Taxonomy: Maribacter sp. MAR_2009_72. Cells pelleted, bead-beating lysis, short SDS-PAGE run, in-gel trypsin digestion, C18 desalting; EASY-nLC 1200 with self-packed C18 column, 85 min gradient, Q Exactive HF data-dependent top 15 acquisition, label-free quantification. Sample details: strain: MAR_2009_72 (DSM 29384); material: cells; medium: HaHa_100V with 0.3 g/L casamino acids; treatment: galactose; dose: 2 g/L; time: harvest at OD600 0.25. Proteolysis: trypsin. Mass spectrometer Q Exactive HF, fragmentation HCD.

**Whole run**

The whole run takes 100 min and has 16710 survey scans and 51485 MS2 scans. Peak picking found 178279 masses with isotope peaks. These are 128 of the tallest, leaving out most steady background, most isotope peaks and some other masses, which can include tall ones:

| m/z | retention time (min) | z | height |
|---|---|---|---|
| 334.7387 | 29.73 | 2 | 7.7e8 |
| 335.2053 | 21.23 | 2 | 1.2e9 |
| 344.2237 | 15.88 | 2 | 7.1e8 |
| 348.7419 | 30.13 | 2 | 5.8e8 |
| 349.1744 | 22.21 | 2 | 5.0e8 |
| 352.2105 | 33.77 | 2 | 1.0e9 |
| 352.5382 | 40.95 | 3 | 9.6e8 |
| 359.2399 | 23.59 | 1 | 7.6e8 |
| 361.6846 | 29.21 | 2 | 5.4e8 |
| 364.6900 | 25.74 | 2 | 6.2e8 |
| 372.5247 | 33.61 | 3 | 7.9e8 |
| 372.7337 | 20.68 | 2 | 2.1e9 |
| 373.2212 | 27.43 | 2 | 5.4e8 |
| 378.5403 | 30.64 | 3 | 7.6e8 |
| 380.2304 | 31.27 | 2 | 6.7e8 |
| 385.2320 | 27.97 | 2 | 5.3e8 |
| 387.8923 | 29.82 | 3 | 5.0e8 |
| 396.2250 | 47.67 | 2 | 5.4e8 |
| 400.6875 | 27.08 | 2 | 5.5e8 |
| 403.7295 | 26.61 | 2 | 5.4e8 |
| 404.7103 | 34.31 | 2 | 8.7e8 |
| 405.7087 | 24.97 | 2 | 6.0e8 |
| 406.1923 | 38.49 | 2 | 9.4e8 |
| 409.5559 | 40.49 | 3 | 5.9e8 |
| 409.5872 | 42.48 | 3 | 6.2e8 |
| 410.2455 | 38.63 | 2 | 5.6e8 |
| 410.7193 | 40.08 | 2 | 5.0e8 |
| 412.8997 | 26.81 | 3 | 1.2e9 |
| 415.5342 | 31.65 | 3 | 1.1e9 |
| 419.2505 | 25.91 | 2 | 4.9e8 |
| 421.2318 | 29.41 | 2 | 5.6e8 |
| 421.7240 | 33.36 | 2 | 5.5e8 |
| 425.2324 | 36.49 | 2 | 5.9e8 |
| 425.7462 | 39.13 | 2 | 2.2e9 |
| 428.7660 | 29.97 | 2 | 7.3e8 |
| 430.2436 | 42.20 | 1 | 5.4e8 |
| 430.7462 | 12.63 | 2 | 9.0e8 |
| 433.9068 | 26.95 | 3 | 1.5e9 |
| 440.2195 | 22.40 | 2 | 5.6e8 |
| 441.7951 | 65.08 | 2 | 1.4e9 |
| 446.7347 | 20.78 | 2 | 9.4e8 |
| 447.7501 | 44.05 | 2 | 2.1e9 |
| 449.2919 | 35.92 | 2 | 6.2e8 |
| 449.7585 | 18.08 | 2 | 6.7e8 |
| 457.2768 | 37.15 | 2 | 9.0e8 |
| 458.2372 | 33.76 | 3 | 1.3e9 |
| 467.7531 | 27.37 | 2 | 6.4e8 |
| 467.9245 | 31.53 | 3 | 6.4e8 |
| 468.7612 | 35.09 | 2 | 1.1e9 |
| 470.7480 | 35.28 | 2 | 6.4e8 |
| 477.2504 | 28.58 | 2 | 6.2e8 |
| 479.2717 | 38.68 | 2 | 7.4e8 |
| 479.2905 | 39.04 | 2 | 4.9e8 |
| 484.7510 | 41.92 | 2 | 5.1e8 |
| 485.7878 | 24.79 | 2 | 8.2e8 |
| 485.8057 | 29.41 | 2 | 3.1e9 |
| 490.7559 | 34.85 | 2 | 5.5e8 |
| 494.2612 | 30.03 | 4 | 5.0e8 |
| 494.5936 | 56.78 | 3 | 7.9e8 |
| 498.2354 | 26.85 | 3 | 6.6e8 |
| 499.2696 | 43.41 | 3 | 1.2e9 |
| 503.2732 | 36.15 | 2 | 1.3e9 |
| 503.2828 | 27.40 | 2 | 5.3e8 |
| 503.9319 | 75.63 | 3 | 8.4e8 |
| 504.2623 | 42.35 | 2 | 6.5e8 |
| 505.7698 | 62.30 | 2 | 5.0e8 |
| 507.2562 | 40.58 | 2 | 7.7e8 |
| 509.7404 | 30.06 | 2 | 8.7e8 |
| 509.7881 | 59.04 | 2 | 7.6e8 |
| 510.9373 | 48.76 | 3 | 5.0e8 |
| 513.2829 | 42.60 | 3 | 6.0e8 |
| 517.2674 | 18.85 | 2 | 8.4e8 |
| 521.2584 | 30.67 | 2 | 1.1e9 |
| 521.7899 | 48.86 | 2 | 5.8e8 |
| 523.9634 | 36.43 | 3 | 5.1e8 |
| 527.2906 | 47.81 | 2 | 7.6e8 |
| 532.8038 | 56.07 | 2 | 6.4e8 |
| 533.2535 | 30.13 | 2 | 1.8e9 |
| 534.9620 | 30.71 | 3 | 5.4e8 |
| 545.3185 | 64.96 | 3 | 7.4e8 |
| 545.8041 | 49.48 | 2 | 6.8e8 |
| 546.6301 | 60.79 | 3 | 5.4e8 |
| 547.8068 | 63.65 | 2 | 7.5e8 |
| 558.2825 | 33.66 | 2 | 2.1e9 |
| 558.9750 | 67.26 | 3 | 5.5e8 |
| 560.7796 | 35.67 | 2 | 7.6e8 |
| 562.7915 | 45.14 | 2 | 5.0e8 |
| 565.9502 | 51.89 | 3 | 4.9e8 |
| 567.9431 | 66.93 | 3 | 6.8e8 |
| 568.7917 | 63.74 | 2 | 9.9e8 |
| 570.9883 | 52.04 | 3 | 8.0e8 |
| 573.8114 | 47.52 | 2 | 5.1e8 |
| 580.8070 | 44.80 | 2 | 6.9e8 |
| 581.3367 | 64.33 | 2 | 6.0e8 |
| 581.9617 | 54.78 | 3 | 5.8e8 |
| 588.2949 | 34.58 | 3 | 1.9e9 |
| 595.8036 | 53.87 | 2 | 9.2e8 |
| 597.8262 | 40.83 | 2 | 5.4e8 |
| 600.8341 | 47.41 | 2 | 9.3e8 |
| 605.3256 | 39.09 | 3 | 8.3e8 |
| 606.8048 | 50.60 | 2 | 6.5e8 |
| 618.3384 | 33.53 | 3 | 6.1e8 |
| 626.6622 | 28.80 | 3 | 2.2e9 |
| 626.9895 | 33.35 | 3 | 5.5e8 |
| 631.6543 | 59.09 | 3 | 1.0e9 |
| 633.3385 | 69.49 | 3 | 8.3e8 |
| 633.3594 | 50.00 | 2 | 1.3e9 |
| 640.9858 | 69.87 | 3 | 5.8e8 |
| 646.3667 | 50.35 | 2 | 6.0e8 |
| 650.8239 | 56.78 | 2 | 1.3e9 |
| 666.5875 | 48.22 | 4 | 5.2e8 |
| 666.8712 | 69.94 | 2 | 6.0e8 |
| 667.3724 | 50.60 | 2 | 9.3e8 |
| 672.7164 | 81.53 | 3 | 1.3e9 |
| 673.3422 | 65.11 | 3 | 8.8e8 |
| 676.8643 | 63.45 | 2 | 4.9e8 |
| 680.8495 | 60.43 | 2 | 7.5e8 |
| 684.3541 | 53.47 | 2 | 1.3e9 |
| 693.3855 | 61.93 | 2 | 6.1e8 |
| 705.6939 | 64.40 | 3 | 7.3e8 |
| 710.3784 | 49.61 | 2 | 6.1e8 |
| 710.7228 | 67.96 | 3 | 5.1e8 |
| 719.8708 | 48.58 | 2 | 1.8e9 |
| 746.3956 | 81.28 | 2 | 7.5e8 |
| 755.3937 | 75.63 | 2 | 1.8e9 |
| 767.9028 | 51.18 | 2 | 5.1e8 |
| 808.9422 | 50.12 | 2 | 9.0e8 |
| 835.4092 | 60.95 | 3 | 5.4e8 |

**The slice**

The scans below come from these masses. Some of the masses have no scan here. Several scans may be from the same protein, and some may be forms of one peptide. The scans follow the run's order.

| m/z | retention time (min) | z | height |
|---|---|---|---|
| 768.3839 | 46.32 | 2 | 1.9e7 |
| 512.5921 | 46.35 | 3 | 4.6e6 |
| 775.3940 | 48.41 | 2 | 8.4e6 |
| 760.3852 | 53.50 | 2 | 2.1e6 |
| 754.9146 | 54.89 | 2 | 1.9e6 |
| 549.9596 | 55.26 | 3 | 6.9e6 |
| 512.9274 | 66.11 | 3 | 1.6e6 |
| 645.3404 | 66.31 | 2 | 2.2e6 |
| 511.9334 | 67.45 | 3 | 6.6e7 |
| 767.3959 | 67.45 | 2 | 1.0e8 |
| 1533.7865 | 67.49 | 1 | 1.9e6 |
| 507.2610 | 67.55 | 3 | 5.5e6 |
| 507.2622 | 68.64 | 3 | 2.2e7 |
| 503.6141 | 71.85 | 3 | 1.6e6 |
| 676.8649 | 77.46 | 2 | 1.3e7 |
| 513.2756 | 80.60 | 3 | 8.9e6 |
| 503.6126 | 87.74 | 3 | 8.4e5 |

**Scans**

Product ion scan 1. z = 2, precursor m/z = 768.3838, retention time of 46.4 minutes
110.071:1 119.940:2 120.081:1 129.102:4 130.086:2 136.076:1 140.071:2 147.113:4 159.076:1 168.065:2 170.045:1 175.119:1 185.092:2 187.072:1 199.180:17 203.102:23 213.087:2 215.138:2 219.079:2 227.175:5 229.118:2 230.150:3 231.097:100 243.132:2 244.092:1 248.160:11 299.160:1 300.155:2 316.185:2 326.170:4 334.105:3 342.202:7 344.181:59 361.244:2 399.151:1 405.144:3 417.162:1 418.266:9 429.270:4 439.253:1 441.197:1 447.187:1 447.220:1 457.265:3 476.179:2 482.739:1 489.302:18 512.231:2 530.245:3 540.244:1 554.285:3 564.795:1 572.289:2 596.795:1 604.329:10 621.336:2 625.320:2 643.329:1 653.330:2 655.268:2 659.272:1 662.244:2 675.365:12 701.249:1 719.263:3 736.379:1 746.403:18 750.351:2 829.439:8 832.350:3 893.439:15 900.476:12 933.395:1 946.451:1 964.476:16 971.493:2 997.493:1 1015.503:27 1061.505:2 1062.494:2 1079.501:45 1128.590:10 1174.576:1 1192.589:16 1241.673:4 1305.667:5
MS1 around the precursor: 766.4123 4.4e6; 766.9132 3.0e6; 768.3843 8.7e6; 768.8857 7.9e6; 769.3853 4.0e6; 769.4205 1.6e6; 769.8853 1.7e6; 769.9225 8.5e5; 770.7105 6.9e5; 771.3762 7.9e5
Peak annotations:
mz,ion
231.10,b2
344.18,b3
1079.50,y11
1015.50,y11-64
203.10,a2
746.40,y8
489.30,y5
199.18,int(LI-28)
1192.59,y12
964.48,y10
893.44,y9
675.37,y7
900.48,y10-64
248.16,y2
1128.59,y12-64
604.33,y6
418.27,y4
829.44,y9-64
342.20,int(LID)
1305.67,y13
227.18,int(LI)
147.11,y1
129.10,y1-18
326.17,b3-18
1241.67,y13-64
429.27,a4
554.29,b5-18
230.15,y2-18
334.11,int(DAM(ox))
457.27,b4
405.14,int(DAM(ox)A)
572.29,b5
625.32,b6-18
219.08,int(AM(ox))
243.13,int(EL)
215.14,int(IT)
130.09,y1-17
361.24,y3
300.16,int(IDA)
229.12,int(ID)
213.09,b2-18
316.19,a3
564.80,y12-64(2+)
1174.58,y12-18
447.22,y9(2+)
187.07,int(DA)
159.08,int(DA-28)
643.33,b6
736.38,parent-64(2+)
482.74,y10(2+)
439.25,b4-18
596.80,y12(2+)
447.19,int(IDAM(ox))
244.09,int(DAG)
Possible sequences:
* TELIDAM(ox)AADAGITK | 0.99
Source protein: DNA-binding protein HU-beta (SAMN05192540_2874, A0A1H4RI68, Maribacter dokdonensis)

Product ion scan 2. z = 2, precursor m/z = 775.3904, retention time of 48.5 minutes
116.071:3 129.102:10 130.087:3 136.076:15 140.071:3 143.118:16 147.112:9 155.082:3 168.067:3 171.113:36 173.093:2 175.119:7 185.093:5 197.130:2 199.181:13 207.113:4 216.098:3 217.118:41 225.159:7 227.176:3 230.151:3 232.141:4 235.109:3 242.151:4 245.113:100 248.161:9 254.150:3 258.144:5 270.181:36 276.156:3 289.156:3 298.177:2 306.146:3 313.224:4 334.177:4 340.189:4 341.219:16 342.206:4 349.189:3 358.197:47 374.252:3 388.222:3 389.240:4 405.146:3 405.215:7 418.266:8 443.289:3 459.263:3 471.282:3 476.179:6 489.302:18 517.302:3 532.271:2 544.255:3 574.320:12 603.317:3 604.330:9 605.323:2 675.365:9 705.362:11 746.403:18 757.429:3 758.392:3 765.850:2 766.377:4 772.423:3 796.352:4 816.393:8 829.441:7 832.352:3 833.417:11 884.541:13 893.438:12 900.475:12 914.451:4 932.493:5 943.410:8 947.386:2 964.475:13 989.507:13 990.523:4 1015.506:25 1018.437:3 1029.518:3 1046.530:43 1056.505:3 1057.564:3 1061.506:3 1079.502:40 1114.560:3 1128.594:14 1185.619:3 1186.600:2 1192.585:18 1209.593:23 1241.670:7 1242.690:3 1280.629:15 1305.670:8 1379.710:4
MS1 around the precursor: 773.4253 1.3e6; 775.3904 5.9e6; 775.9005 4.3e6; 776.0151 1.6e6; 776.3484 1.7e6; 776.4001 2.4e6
Relative to scan 1, the neutral mass is about 14.01 Da heavier. Recurring here: scan 1's y6, y7, y8, y9, y10, y11, y12 and y13. Shifted by that mass: that scan's b2 to 245.11, b3 to 358.20, b4 to 471.28.
Peak annotations:
mz,ion
245.11,b2
358.20,b3
217.12,a2
1079.50,y11
171.11,int(GI)
1015.51,y11-64
1192.59,y12
746.40,y8
489.30,y5
143.12,int(GI-28)
1128.59,y12-64
199.18,int(LI-28)
964.48,y10
900.48,y10-64
893.44,y9
129.10,y1-18
248.16,y2
604.33,y6
675.37,y7
147.11,y1
418.27,y4
1305.67,y13
1241.67,y13-64
829.44,y9-64
340.19,b3-18
242.15,int(AGI)
227.18,int(LI)
471.28,b4
405.15,int(DAM(ox)A)
130.09,y1-17
443.29,a4
230.15,y2-18
Possible sequences:
* TE(me)LIDAM(ox)AADAGITK | 0.85
* something else | 0.15
Source protein: DNA-binding protein HU-beta (SAMN05192540_2874, A0A1H4RI68, Maribacter dokdonensis)

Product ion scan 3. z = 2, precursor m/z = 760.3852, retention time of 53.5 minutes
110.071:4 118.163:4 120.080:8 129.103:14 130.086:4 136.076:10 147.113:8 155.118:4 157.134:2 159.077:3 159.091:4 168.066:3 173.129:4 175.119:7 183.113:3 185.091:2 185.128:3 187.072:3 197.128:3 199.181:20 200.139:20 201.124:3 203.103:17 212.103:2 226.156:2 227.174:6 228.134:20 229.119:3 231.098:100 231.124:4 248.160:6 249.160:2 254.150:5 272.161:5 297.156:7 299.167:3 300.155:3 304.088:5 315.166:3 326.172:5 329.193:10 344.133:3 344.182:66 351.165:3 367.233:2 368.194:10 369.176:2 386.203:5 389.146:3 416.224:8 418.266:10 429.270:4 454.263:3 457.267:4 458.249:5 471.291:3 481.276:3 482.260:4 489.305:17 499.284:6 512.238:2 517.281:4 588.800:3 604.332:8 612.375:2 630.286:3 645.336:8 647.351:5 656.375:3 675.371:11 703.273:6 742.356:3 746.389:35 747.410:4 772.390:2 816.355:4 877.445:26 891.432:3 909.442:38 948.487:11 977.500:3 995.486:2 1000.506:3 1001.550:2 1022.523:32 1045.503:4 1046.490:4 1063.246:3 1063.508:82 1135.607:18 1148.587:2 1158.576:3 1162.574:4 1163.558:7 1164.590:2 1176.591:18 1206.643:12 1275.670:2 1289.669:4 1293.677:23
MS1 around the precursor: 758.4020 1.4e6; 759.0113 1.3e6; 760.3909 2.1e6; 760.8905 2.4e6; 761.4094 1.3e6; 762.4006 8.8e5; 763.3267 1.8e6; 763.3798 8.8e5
Against scan 1, the neutral mass is about 16.00 Da lighter. Shared peaks include scan 1's b3, b4, y1, y2, y4, y5, y6 and y7. Shifted by that mass, divided by the ion's charge: scan 1's y9 to 877.45, y10 to 948.49, y11 to 1063.51, y12 to 1176.59, y12(2+) to 588.80.
Peak annotations:
mz,ion
231.10,b2
1063.51,y11
344.18,b3
877.45,y9
199.18,int(LI-28)
1176.59,y12
489.31,y5
203.10,a2
129.10,y1-18
675.37,y7
948.49,y10
418.27,y4
645.34,y13(2+)
604.33,y6
147.11,y1
248.16,y2
227.17,int(LI)
272.16,int(GIT)
326.17,b3-18
254.15,int(GIT-18)
1045.50,y11-18
429.27,a4
1046.49,y11-17
1289.67,y13
457.27,b4
130.09,y1-17
201.12,int(ID-28)
300.16,int(IDA)
187.07,int(DA)
588.80,y12(2+)
159.08,int(DA-28)
471.29,y5-18
229.12,int(ID)
1158.58,y12-18
389.15,int(DAMA)
Possible sequences:
* TELIDAMAADAGITK | 0.99
Source protein: DNA-binding protein HU-beta (SAMN05192540_2874, A0A1H4RI68, Maribacter dokdonensis)
Probable second peptide in the scan: NLSALLYTQTSPGR/2 at m/z 760.91, with y1 175.12, b2 228.13, b3 315.17, y3 329.19, b4 386.20, y4 416.22, b5 499.28, b6 612.38, y8 909.44, y9 1022.52, y10 1135.61, y11 1206.64, y12 1293.68

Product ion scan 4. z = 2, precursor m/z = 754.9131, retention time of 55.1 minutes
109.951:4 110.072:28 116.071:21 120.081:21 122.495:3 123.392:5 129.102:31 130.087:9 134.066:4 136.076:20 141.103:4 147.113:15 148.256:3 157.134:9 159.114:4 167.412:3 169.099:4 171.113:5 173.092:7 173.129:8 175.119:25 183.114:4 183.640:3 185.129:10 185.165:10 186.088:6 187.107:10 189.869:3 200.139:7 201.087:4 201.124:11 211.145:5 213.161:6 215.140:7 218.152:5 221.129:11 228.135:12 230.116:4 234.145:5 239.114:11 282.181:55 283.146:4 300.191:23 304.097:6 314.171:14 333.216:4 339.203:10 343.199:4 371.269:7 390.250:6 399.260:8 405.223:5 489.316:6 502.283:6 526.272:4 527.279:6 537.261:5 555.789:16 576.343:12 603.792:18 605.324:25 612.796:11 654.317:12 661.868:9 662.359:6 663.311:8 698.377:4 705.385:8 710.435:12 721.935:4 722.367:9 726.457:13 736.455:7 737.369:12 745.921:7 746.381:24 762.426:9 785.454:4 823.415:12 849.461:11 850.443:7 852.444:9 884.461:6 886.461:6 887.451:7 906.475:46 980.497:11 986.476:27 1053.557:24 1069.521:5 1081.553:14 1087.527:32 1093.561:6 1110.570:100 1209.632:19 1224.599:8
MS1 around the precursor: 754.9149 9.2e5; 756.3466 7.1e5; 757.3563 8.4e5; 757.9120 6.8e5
Peak annotations:
mz,ion
1110.57,y10
282.18,b3-18
906.48,y8
605.32,y11(2+)
175.12,y1
1053.56,y9
300.19,b3
120.08,imm(F)
1209.63,y11
555.79,y10(2+)
576.34,y5
201.12,int(SL)
849.46,y7
185.17,int(LV-28)
187.11,b2
762.43,y6
661.87,y12(2+)
399.26,b4
173.13,int(SL-28)
705.39,y13(2+)
745.92,parent-18(2+)
371.27,a4
390.25,y3
527.28,y9(2+)
489.32,y4
213.16,int(LV)
1093.56,y10-17
159.11,a2
183.11,int(SL-18)
169.10,b2-18
Possible sequences:
* VSLVGFGSWSVSKR | 0.99
Source protein: DNA-binding protein HU-beta (SAMN05192540_2874, A0A1H4RI68, Maribacter dokdonensis)

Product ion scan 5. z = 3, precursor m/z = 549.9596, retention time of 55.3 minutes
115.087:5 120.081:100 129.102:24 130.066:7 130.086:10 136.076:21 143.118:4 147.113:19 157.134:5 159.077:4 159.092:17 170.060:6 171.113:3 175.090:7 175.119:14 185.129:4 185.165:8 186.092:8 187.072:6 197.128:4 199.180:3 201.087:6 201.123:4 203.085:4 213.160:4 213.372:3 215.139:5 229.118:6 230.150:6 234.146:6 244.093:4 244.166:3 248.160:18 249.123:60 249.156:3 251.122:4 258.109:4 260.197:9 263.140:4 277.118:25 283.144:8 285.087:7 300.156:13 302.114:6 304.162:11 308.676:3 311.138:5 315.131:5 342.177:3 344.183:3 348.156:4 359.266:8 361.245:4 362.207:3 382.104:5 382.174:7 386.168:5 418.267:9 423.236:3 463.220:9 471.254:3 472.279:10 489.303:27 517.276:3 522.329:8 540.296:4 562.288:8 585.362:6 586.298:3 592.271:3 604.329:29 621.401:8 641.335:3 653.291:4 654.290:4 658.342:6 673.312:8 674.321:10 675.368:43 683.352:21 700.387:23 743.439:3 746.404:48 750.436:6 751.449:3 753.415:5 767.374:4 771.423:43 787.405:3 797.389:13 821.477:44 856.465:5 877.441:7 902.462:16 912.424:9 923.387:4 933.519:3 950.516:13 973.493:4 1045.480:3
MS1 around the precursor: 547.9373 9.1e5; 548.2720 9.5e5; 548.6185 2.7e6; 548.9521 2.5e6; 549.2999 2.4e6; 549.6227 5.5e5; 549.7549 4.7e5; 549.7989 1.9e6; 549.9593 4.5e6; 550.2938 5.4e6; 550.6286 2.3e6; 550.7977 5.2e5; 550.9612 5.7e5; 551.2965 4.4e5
Against scan 3, the neutral mass is about 128.10 Da heavier. Recurring here: scan 3's y1, y2, y4, y5, y6, y7 and y9. Shifted by that mass: scan 3's b3 to 472.28 (b4 here), b4 to 585.36 (b5 here).
Peak annotations:
mz,ion
746.40,y8
675.37,y7
771.42,b7
604.33,y6
489.30,y5
129.10,y1-18
700.39,b6
683.35,b6-17
147.11,y1
248.16,y2
902.46,b8
300.16,int(IDA)
472.28,b4
130.09,y1-17
418.27,y4
877.44,y9
585.36,b5
658.34,y7-17
230.15,b2
753.42,b7-18
315.13,int(ADAG)
201.12,y4-17(2+)
361.25,y3
244.09,int(DAG)
973.49,b9
258.11,int(AAD)
344.18,int(TEL)
Possible sequences:
* KTELIDAMAADAGITK | 0.99
Source protein: DNA-binding protein HU-beta (SAMN05192540_2874, A0A1H4RI68, Maribacter dokdonensis)

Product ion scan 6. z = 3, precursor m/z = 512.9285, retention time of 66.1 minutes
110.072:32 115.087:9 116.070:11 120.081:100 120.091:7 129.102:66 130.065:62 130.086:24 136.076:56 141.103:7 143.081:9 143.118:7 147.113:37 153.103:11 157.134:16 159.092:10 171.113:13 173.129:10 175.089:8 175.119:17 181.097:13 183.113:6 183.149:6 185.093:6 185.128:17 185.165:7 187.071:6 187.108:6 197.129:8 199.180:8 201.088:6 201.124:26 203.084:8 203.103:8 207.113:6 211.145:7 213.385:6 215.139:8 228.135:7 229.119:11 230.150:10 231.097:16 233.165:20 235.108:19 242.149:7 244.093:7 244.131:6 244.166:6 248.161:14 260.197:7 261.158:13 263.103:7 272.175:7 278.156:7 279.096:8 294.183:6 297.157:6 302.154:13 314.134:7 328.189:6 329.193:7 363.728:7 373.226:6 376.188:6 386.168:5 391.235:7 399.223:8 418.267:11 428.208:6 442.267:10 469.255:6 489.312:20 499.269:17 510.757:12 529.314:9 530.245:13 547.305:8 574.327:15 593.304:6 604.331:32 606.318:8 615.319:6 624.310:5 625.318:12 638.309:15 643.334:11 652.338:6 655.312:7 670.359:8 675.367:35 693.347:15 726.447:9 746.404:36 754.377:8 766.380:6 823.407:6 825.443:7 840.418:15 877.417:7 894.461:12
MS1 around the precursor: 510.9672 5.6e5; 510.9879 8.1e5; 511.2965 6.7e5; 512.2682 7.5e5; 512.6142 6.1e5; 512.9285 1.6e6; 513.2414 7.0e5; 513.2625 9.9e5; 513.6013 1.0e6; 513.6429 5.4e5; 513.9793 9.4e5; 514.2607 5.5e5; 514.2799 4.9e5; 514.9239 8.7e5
Peak annotations:
mz,ion
129.10,y1-18
147.11,y1
746.40,y8
675.37,y7
604.33,y6
201.12,y4-17(2+)
130.09,y1-17
231.10,b2
248.16,y2
625.32,b6-18
418.27,y4
643.33,b6
116.07,y2-17(2+)
230.15,y2-18
203.10,a2
244.09,int(DAG)
242.15,int(AGI)
Possible sequences:
* TELIDAM(ox)AADAGITK with an M+1 precursor | 0.99
Source protein: DNA-binding protein HU-beta (SAMN05192540_2874, A0A1H4RI68, Maribacter dokdonensis)

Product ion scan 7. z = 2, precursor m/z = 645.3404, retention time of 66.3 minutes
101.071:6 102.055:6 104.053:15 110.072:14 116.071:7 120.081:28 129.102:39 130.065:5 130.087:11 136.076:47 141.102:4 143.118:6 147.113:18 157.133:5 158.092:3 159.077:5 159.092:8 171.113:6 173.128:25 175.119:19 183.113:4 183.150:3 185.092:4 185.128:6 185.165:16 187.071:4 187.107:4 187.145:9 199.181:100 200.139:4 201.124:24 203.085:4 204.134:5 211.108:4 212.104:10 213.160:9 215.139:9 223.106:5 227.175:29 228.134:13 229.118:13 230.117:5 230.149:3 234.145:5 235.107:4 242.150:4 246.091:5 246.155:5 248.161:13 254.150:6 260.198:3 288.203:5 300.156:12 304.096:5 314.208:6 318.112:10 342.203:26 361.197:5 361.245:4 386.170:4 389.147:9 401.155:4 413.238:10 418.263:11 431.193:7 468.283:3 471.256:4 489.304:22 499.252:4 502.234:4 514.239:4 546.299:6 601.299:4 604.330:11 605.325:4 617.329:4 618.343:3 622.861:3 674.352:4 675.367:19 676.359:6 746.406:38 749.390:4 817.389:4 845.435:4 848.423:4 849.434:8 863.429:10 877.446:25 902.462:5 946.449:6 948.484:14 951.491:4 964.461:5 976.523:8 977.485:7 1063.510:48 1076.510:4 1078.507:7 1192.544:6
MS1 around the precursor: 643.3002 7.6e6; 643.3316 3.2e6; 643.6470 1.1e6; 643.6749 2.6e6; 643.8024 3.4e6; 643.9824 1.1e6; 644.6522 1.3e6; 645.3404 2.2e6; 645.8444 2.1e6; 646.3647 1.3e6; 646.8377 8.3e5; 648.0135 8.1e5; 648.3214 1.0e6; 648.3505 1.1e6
Compared with scan 3, this peptide measures about 230.09 Da lighter. Recurring here: scan 3's y2, y4, y5, y6, y7, y9, y10 and y11. Shifted by that mass: scan 3's b4 to 227.18 (b2 here).
Peak annotations:
mz,ion
199.18,a2
1063.51,y11
129.10,y1-18
746.41,y8
227.18,b2
342.20,b3
877.45,y9
201.12,int(ID-28)
489.30,y5
675.37,y7
147.11,y1
104.05,imm(M)
948.48,y10
248.16,y2
229.12,int(ID)
300.16,int(IDA)
604.33,y6
130.09,y1-17
418.26,y4
413.24,b4
318.11,int(DAM)
389.15,int(DAMA)
187.15,int(IT-28)
215.14,int(IT)
314.21,a3
171.11,int(GI)
143.12,int(GI-28)
159.08,int(DA-28)
361.25,y3
187.07,int(DA)
203.09,int(AM)
242.15,int(AGI)
230.15,y2-18
Possible sequences:
* LIDAMAADAGITK | 0.99
Source protein: DNA-binding protein HU-beta (SAMN05192540_2874, A0A1H4RI68, Maribacter dokdonensis)

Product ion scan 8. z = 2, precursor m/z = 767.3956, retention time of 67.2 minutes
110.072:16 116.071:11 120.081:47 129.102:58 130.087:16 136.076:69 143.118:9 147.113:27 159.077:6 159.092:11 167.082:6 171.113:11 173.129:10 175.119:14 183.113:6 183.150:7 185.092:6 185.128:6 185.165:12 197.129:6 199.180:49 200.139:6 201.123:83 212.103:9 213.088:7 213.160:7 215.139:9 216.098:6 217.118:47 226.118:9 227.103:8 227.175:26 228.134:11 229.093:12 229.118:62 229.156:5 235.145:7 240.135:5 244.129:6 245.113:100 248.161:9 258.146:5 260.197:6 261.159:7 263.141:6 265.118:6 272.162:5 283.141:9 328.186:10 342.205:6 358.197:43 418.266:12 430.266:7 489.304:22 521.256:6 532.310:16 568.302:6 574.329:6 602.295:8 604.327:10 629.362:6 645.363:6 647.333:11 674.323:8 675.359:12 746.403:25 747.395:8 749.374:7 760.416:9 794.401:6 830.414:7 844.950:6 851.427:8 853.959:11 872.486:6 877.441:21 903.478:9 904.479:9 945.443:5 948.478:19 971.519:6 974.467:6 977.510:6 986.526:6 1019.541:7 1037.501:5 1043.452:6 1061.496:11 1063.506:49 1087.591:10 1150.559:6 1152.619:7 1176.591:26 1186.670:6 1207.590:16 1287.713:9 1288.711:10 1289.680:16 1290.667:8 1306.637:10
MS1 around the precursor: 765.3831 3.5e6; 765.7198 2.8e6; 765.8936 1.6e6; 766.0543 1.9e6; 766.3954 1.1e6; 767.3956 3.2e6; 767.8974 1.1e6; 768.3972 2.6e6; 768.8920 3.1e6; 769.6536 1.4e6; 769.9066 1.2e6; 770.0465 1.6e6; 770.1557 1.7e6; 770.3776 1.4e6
Relative to scan 3, this peptide measures about 14.02 Da heavier. Shared peaks include that scan's y5, y6, y7, y9, y10, y11, y12 and y13. Moved by the same mass: scan 3's b2 to 245.11, b3 to 358.20.
Peak annotations:
mz,ion
245.11,b2
129.10,y1-18
1063.51,y11
217.12,a2
358.20,b3
147.11,y1
1176.59,y12
746.40,y8
489.30,y5
877.44,y9
948.48,y10
130.09,y1-17
1289.68,y13
418.27,y4
675.36,y7
604.33,y6
248.16,y2
227.10,b2-18
568.30,b5-18
342.21,int(LID)
272.16,int(GIT)
Possible sequences:
* TE(me)LIDAMAADAGITK | 0.85
* something else | 0.15
Source protein: DNA-binding protein HU-beta (SAMN05192540_2874, A0A1H4RI68, Maribacter dokdonensis)

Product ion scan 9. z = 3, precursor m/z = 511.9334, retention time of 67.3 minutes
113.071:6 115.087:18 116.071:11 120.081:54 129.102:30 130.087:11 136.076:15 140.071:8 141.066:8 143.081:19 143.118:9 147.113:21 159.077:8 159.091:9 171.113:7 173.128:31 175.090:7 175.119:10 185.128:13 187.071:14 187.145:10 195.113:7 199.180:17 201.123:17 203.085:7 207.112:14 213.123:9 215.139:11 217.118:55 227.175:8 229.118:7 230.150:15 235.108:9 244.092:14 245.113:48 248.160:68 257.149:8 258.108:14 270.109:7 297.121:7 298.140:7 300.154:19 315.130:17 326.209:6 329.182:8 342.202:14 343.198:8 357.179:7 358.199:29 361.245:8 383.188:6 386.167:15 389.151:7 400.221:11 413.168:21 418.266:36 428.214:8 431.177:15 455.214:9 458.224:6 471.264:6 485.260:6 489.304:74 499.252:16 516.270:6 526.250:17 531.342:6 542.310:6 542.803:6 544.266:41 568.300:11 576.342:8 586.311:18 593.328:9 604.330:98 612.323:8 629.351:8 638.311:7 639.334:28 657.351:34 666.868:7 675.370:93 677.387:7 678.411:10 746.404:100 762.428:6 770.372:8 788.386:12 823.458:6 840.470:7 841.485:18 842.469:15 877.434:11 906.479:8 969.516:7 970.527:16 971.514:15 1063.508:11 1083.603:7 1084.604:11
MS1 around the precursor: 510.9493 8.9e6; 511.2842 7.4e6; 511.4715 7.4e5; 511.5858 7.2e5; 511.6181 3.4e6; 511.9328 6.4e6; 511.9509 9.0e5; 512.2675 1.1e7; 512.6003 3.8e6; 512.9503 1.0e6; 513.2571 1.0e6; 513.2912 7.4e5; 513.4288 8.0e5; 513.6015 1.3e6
Same neutral mass as scan 8, in a different charge state and at about the same time. The peaks in common include scan 8's y1, y2, y4, y5, y6, y7, y8 and y11.
Peak annotations:
mz,ion
746.40,y8
604.33,y6
675.37,y7
489.30,y5
248.16,y2
217.12,a2
245.11,b2
418.27,y4
657.35,b6
129.10,y1-18
358.20,b3
639.33,b6-18
147.11,y1
300.15,int(IDA)
143.08,int(AA)
586.31,b5
115.09,int(AA-28)
199.18,int(LI-28)
315.13,int(ADAG)
201.12,y4-17(2+)
230.15,y2-18
258.11,int(AAD)
244.09,int(DAG)
342.20,int(LID)
187.07,int(DA)
788.39,b7
116.07,y2-17(2+)
130.09,y1-17
568.30,b5-18
215.14,int(IT)
1063.51,y11
187.15,int(IT-28)
143.12,int(GI-28)
227.18,int(LI)
629.35,a6
257.15,int(E(me)L)
329.18,y7-18(2+)
343.20,int(AGIT)
361.25,y3
770.37,b7-18
159.08,int(DA-28)
171.11,int(GI)
389.15,int(DAMA)
203.09,int(AM)
175.09,int(AM-28)
229.12,int(ID)
357.18,int(DAGI)
485.26,int(E(me)LID)
Possible sequences:
* TE(me)LIDAMAADAGITK | 0.85
* something else | 0.15
Source protein: DNA-binding protein HU-beta (SAMN05192540_2874, A0A1H4RI68, Maribacter dokdonensis)

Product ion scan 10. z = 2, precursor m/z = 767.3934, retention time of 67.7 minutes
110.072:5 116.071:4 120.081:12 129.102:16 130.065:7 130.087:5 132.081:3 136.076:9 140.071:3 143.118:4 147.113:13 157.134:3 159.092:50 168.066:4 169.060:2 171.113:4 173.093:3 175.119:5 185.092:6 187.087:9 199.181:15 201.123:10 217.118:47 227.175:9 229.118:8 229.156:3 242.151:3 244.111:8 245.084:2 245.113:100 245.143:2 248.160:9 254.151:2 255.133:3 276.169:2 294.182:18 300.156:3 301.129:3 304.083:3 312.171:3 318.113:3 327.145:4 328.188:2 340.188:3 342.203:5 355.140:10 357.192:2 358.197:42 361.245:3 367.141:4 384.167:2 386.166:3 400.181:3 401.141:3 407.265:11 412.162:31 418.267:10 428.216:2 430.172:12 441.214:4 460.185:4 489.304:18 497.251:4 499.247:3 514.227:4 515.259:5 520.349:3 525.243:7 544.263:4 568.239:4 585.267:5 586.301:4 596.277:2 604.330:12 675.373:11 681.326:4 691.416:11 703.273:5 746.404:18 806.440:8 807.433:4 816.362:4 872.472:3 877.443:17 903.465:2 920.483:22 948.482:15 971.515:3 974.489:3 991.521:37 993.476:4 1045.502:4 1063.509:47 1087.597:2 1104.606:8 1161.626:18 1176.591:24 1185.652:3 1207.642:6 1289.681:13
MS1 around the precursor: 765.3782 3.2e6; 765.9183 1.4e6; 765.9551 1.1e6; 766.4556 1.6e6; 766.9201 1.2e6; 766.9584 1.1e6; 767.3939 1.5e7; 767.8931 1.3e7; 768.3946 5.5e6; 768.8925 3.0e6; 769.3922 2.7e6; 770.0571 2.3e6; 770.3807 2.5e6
The same precursor as scan 8. The peaks in common include that scan's y6, y7, y8, y9, y10, y11, y12 and y13.
Peak annotations:
mz,ion
245.11,b2
1063.51,y11
217.12,a2
358.20,b3
1176.59,y12
489.30,y5
746.40,y8
877.44,y9
129.10,y1-18
199.18,int(LI-28)
948.48,y10
1289.68,y13
147.11,y1
604.33,y6
675.37,y7
418.27,y4
201.12,int(ID-28)
227.18,int(LI)
248.16,y2
229.12,int(ID)
342.20,int(LID)
130.09,y1-17
143.12,int(GI-28)
171.11,int(GI)
361.25,y3
340.19,b3-18
318.11,int(DAM)
300.16,int(IDA)
242.15,int(AGI)
Possible sequences:
* TE(me)LIDAMAADAGITK | 0.85
* something else | 0.15
Source protein: DNA-binding protein HU-beta (SAMN05192540_2874, A0A1H4RI68, Maribacter dokdonensis)

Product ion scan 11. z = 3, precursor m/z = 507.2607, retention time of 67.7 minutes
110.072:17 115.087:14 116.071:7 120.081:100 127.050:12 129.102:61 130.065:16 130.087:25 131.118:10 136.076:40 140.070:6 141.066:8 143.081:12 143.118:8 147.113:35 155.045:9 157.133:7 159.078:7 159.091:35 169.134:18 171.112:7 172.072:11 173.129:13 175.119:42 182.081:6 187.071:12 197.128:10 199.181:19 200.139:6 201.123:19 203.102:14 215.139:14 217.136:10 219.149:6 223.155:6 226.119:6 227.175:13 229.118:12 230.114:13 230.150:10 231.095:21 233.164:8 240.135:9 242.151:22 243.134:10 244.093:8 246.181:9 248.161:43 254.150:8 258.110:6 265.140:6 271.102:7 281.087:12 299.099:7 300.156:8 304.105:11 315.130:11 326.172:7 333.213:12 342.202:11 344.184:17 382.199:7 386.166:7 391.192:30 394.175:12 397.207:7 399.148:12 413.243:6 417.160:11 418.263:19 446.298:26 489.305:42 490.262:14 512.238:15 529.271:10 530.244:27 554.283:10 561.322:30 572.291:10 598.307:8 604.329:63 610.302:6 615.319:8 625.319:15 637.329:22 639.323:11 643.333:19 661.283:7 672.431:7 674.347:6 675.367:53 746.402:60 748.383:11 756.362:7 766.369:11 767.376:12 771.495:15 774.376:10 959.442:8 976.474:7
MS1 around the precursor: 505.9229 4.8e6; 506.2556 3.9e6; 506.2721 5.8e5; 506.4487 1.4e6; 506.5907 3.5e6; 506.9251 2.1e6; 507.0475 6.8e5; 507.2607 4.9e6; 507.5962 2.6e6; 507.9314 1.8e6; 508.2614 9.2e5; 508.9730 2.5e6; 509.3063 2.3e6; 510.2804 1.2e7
The same neutral mass as scan 3, in a different charge state, but 14 min later. The peaks in common include scan 3's b2, b3, y1, y2, y4, y5, y6 and y7.
Peak annotations:
mz,ion
604.33,y6
129.10,y1-18
746.40,y8
675.37,y7
248.16,y2
489.31,y5
147.11,y1
130.09,y1-17
242.15,int(AGI)
231.10,b2
418.26,y4
643.33,b6
201.12,y4-17(2+)
344.18,b3
625.32,b6-18
203.10,a2
342.20,int(LID)
315.13,int(ADAG)
230.15,y2-18
774.38,b7
572.29,b5
554.28,b5-18
244.09,int(DAG)
300.16,int(IDA)
116.07,y2-17(2+)
326.17,b3-18
756.36,b7-18
258.11,int(AAD)
Possible sequences:
* TELIDAMAADAGITK | 0.99
Source protein: DNA-binding protein HU-beta (SAMN05192540_2874, A0A1H4RI68, Maribacter dokdonensis)
Probable second peptide in the scan: LMTQYLEFVTDR/3 at m/z 505.92, with y1 175.12, y3 391.19, y4 490.26, y5 637.33, y6 766.37

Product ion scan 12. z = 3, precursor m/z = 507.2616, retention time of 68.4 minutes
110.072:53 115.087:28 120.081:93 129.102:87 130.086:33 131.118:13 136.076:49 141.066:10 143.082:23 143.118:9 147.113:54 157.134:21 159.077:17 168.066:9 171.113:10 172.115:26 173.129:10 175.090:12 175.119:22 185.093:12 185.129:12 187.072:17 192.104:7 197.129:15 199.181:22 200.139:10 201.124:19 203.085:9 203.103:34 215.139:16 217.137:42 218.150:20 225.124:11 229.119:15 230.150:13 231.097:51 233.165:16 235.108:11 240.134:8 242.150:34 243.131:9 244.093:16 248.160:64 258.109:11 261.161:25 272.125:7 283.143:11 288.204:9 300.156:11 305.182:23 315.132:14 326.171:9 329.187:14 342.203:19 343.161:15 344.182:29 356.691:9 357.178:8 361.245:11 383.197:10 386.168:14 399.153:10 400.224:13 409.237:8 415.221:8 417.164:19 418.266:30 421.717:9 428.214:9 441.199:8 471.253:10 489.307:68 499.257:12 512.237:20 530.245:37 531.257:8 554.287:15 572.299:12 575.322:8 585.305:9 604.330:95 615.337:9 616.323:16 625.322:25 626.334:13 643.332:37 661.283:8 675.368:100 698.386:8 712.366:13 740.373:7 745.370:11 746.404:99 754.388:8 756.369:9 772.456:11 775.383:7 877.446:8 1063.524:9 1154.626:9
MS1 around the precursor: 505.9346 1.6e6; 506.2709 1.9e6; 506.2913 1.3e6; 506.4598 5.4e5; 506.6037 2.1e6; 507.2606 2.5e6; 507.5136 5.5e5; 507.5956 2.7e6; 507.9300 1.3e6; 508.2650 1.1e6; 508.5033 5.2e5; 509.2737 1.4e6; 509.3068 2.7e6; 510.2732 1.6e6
Same precursor as scan 11. Recurring here: that scan's b6, y1, y2, y4, y5, y6, y7 and y8.
Peak annotations:
mz,ion
675.37,y7
746.40,y8
604.33,y6
129.10,y1-18
489.31,y5
248.16,y2
147.11,y1
231.10,b2
643.33,b6
203.10,a2
242.15,int(AGI)
130.09,y1-17
418.27,y4
344.18,b3
625.32,b6-18
342.20,int(LID)
201.12,y4-17(2+)
244.09,int(DAG)
554.29,b5-18
315.13,int(ADAG)
230.15,y2-18
300.16,int(IDA)
361.25,y3
258.11,int(AAD)
615.34,a6
326.17,b3-18
877.45,y9
357.18,int(DAGI)
Possible sequences:
* TELIDAMAADAGITK | 0.99
Source protein: DNA-binding protein HU-beta (SAMN05192540_2874, A0A1H4RI68, Maribacter dokdonensis)

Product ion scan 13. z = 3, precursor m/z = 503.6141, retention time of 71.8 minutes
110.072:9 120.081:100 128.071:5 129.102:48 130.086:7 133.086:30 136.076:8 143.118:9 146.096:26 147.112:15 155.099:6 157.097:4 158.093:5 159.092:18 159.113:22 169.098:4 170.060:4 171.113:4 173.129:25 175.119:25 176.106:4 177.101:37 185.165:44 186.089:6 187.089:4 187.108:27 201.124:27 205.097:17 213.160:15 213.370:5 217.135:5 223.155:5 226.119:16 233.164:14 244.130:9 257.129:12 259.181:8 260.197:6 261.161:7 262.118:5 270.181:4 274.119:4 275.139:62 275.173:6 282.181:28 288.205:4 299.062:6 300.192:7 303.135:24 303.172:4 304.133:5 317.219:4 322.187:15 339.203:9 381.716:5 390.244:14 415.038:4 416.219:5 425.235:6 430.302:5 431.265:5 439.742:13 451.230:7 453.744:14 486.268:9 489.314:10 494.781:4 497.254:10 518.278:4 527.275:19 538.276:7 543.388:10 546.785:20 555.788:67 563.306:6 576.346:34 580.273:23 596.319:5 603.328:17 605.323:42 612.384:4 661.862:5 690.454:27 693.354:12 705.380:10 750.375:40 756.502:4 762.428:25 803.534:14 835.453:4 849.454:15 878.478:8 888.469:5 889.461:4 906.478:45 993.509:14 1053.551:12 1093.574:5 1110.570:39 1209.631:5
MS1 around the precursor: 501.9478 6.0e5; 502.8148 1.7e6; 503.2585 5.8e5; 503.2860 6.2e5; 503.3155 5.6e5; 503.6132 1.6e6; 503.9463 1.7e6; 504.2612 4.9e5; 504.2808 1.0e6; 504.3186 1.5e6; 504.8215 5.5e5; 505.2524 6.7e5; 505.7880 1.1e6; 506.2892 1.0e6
The same neutral mass as scan 4, in a different charge state, but 17 min later. Shared peaks include scan 4's y9, y9(2+), y10, y10(2+), y11, y11(2+), y12(2+) and y13(2+).
Peak annotations:
mz,ion
120.08,imm(F)
555.79,y10(2+)
129.10,int(VG-28)
906.48,y8
185.17,int(LV-28)
605.32,y11(2+)
1110.57,y10
576.35,y5
282.18,b3-18
187.11,b2
201.12,int(SL)
173.13,int(SL-28)
175.12,y1
762.43,y6
159.11,a2
546.79,y10-18(2+)
527.28,y9(2+)
159.09,imm(W)
213.16,int(LV)
849.45,y7
453.74,y8(2+)
390.24,y3
1053.55,y9
489.31,y4
705.38,y13(2+)
300.19,b3
425.24,y7(2+)
596.32,y11-18(2+)
158.09,y1-17
381.72,y6(2+)
888.47,y8-18
262.12,int(GFG)
661.86,y12(2+)
1209.63,y11
157.10,int(VG)
169.10,b2-18
518.28,y9-18(2+)
274.12,int(SW)
889.46,y8-17
270.18,int(LVG)
Possible sequences:
* VSLVGFGSWSVSKR | 0.99
Source protein: DNA-binding protein HU-beta (SAMN05192540_2874, A0A1H4RI68, Maribacter dokdonensis)
Probable second peptide in the scan: GFIFIGLIK/2 at m/z 504.32, with y1 147.11, b2 205.10, y2 260.20, y4 430.30, y5 543.39, y6 690.45, y7 803.53

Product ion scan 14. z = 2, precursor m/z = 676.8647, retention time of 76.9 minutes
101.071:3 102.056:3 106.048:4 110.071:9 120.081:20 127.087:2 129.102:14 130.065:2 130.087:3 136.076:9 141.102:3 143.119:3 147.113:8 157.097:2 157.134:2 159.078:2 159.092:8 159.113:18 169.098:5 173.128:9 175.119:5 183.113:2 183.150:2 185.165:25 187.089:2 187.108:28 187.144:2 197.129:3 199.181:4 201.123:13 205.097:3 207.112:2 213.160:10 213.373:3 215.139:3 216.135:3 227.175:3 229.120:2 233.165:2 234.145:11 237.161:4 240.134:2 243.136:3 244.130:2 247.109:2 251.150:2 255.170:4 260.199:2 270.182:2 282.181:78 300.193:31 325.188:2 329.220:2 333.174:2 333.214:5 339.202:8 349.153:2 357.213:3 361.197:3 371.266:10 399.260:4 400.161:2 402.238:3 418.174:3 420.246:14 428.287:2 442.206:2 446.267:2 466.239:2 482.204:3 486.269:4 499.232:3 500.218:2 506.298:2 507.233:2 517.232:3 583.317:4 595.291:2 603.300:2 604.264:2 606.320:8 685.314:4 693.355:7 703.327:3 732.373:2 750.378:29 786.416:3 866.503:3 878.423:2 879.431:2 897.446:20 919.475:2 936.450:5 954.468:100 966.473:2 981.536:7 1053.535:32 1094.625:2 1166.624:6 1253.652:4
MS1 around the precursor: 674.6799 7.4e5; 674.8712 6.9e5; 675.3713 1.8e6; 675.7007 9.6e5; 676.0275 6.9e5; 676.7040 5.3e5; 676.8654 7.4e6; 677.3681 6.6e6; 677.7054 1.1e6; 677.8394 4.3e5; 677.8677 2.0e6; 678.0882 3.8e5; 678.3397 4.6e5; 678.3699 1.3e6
Relative to scan 4, the neutral mass is about 156.10 Da lighter. Shared peaks include that scan's b2, b3 and b4. Shifted by that mass: that scan's y4 to 333.21 (y3 here), y5 to 420.25 (y4 here), y6 to 606.32 (y5 here), y7 to 693.36 (y6 here), y8 to 750.38 (y7 here).
Peak annotations:
mz,ion
954.47,y9
282.18,b3-18
1053.54,y10
300.19,b3
750.38,y7
187.11,b2
185.17,int(LV-28)
897.45,y8
120.08,imm(F)
159.11,a2
420.25,y4
129.10,y1-18
201.12,int(SL)
234.15,y2
213.16,int(LV)
371.27,a4
173.13,int(SL-28)
147.11,y1
159.09,imm(W)
606.32,y5
693.36,y6
1166.62,y11
936.45,y9-18
169.10,b2-18
333.21,y3
1253.65,y12
399.26,b4
130.09,y1-17
357.21,int(SLVG)
216.14,y2-18
205.10,int(GF)
402.24,y4-18
418.17,int(GSWS)
879.43,y8-18
270.18,int(LVG)
732.37,y7-18
183.11,int(SL-18)
157.10,int(VG)
349.15,int(GFGS)
Possible sequences:
* VSLVGFGSWSVSK | 0.99
Source protein: DNA-binding protein HU-beta (SAMN05192540_2874, A0A1H4RI68, Maribacter dokdonensis)

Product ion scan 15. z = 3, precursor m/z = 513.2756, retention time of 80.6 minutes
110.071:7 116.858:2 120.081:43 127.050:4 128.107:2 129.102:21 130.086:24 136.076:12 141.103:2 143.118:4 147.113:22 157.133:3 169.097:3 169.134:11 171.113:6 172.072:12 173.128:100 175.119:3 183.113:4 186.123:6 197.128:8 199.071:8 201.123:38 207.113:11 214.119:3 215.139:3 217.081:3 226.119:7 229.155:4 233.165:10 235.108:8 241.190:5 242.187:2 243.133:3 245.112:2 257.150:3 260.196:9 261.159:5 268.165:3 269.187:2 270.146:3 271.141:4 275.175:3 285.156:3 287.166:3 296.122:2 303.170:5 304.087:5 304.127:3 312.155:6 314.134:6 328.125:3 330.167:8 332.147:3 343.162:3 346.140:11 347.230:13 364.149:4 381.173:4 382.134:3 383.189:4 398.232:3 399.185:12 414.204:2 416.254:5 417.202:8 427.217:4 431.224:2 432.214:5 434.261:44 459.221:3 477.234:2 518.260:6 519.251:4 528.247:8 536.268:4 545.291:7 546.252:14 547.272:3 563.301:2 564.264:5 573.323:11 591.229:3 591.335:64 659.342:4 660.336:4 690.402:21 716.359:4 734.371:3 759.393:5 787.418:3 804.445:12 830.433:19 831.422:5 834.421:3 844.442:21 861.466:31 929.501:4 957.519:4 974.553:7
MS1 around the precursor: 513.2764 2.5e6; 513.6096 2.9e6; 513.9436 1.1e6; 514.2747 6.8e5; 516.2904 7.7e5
Peak annotations:
mz,ion
173.13,a2
120.08,imm(F)
201.12,b2
130.09,y1-17
147.11,y1
129.10,y1-18
546.25,b5-18
347.23,y3
399.19,b4-18
346.14,int(ESF-18)
260.20,y2
330.17,b3
417.20,b4
312.16,b3-18
564.26,b5
364.15,int(ESF)
536.27,a5
660.34,y12-17(2+)
716.36,b7-18
659.34,b6-18
271.14,int(GNV)
183.11,b2-18
285.16,int(LGN)
343.16,int(NVE)
734.37,b7
242.19,y2-18
477.23,int(LESF)
Possible sequences:
* SLESFLGNVENSLK with an M+1 precursor | 0.80
* SLESFLGNVEN(deam)SLK | 0.05
* something else | 0.15
A deamidated peptide is hard to tell from a heavier isotope of the unmodified one.
Source protein: DNA-binding protein HU-beta (SAMN05192540_2874, A0A1H4RI68, Maribacter dokdonensis)

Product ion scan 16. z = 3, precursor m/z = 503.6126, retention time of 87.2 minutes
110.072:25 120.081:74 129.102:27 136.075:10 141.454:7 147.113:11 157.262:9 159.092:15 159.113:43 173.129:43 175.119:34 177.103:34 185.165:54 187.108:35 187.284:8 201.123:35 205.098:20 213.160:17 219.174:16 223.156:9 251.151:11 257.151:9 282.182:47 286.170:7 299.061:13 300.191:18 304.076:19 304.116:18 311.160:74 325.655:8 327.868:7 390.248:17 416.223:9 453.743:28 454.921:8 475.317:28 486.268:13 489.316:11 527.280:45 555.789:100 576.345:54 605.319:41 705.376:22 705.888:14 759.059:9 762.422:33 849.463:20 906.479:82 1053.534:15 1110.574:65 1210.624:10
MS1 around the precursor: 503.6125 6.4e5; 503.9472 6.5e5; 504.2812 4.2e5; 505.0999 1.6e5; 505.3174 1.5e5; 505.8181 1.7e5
The same neutral mass as scan 4, at another charge, but 32 min later. Shared peaks include that scan's y7, y8, y9, y9(2+), y10, y10(2+), y11(2+) and y13(2+).
Peak annotations:
mz,ion
555.79,y10(2+)
906.48,y8
120.08,imm(F)
1110.57,y10
185.17,int(LV-28)
576.35,y5
282.18,b3-18
527.28,y9(2+)
159.11,a2
173.13,int(SL-28)
605.32,y11(2+)
201.12,int(SL)
187.11,b2
177.10,int(GF-28)
175.12,y1
762.42,y6
453.74,y8(2+)
705.38,y13(2+)
849.46,y7
205.10,int(GF)
300.19,b3
390.25,y3
213.16,int(LV)
1053.53,y9
159.09,imm(W)
489.32,y4
416.22,y7-18(2+)
Possible sequences:
* VSLVGFGSWSVSKR | 0.99
Source protein: DNA-binding protein HU-beta (SAMN05192540_2874, A0A1H4RI68, Maribacter dokdonensis)

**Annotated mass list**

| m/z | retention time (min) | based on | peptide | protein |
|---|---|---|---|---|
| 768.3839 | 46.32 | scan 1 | TELIDAM(ox)AADAGITK | DNA-binding protein HU-beta (A0A1H4RI68) |
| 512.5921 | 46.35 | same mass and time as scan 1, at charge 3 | TELIDAM(ox)AADAGITK | DNA-binding protein HU-beta (A0A1H4RI68) |
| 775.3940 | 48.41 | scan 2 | TE(me)LIDAM(ox)AADAGITK | DNA-binding protein HU-beta (A0A1H4RI68) |
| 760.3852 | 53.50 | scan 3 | TELIDAMAADAGITK | DNA-binding protein HU-beta (A0A1H4RI68) |
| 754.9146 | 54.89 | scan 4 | VSLVGFGSWSVSKR | DNA-binding protein HU-beta (A0A1H4RI68) |
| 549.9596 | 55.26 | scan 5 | KTELIDAMAADAGITK | DNA-binding protein HU-beta (A0A1H4RI68) |
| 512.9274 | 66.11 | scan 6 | TELIDAM(ox)AADAGITK with an M+1 precursor | DNA-binding protein HU-beta (A0A1H4RI68) |
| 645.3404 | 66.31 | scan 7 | LIDAMAADAGITK | DNA-binding protein HU-beta (A0A1H4RI68) |
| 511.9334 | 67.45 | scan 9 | TE(me)LIDAMAADAGITK | DNA-binding protein HU-beta (A0A1H4RI68) |
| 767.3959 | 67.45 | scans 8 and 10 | TE(me)LIDAMAADAGITK | DNA-binding protein HU-beta (A0A1H4RI68) |
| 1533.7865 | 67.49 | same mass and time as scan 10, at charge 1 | TE(me)LIDAMAADAGITK | DNA-binding protein HU-beta (A0A1H4RI68) |
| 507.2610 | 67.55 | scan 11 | TELIDAMAADAGITK | DNA-binding protein HU-beta (A0A1H4RI68) |
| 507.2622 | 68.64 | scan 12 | TELIDAMAADAGITK | DNA-binding protein HU-beta (A0A1H4RI68) |
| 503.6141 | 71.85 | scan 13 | VSLVGFGSWSVSKR | DNA-binding protein HU-beta (A0A1H4RI68) |
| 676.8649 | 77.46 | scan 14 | VSLVGFGSWSVSK | DNA-binding protein HU-beta (A0A1H4RI68) |
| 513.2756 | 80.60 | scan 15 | SLESFLGNVENSLK with an M+1 precursor (uncertain) | DNA-binding protein HU-beta (A0A1H4RI68) |
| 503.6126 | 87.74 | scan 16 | VSLVGFGSWSVSKR | DNA-binding protein HU-beta (A0A1H4RI68) |

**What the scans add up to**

- Scans 1, 2, 3, 4, 5, 6, 7, 8, 9, 10, 11, 12, 13, 14, 15 and 16: 6 peptides of DNA-binding protein HU-beta (SAMN05192540_2874, A0A1H4RI68, Maribacter dokdonensis). These scans cover residues 3-18, 24-37 and 42-55 of its 90 residues.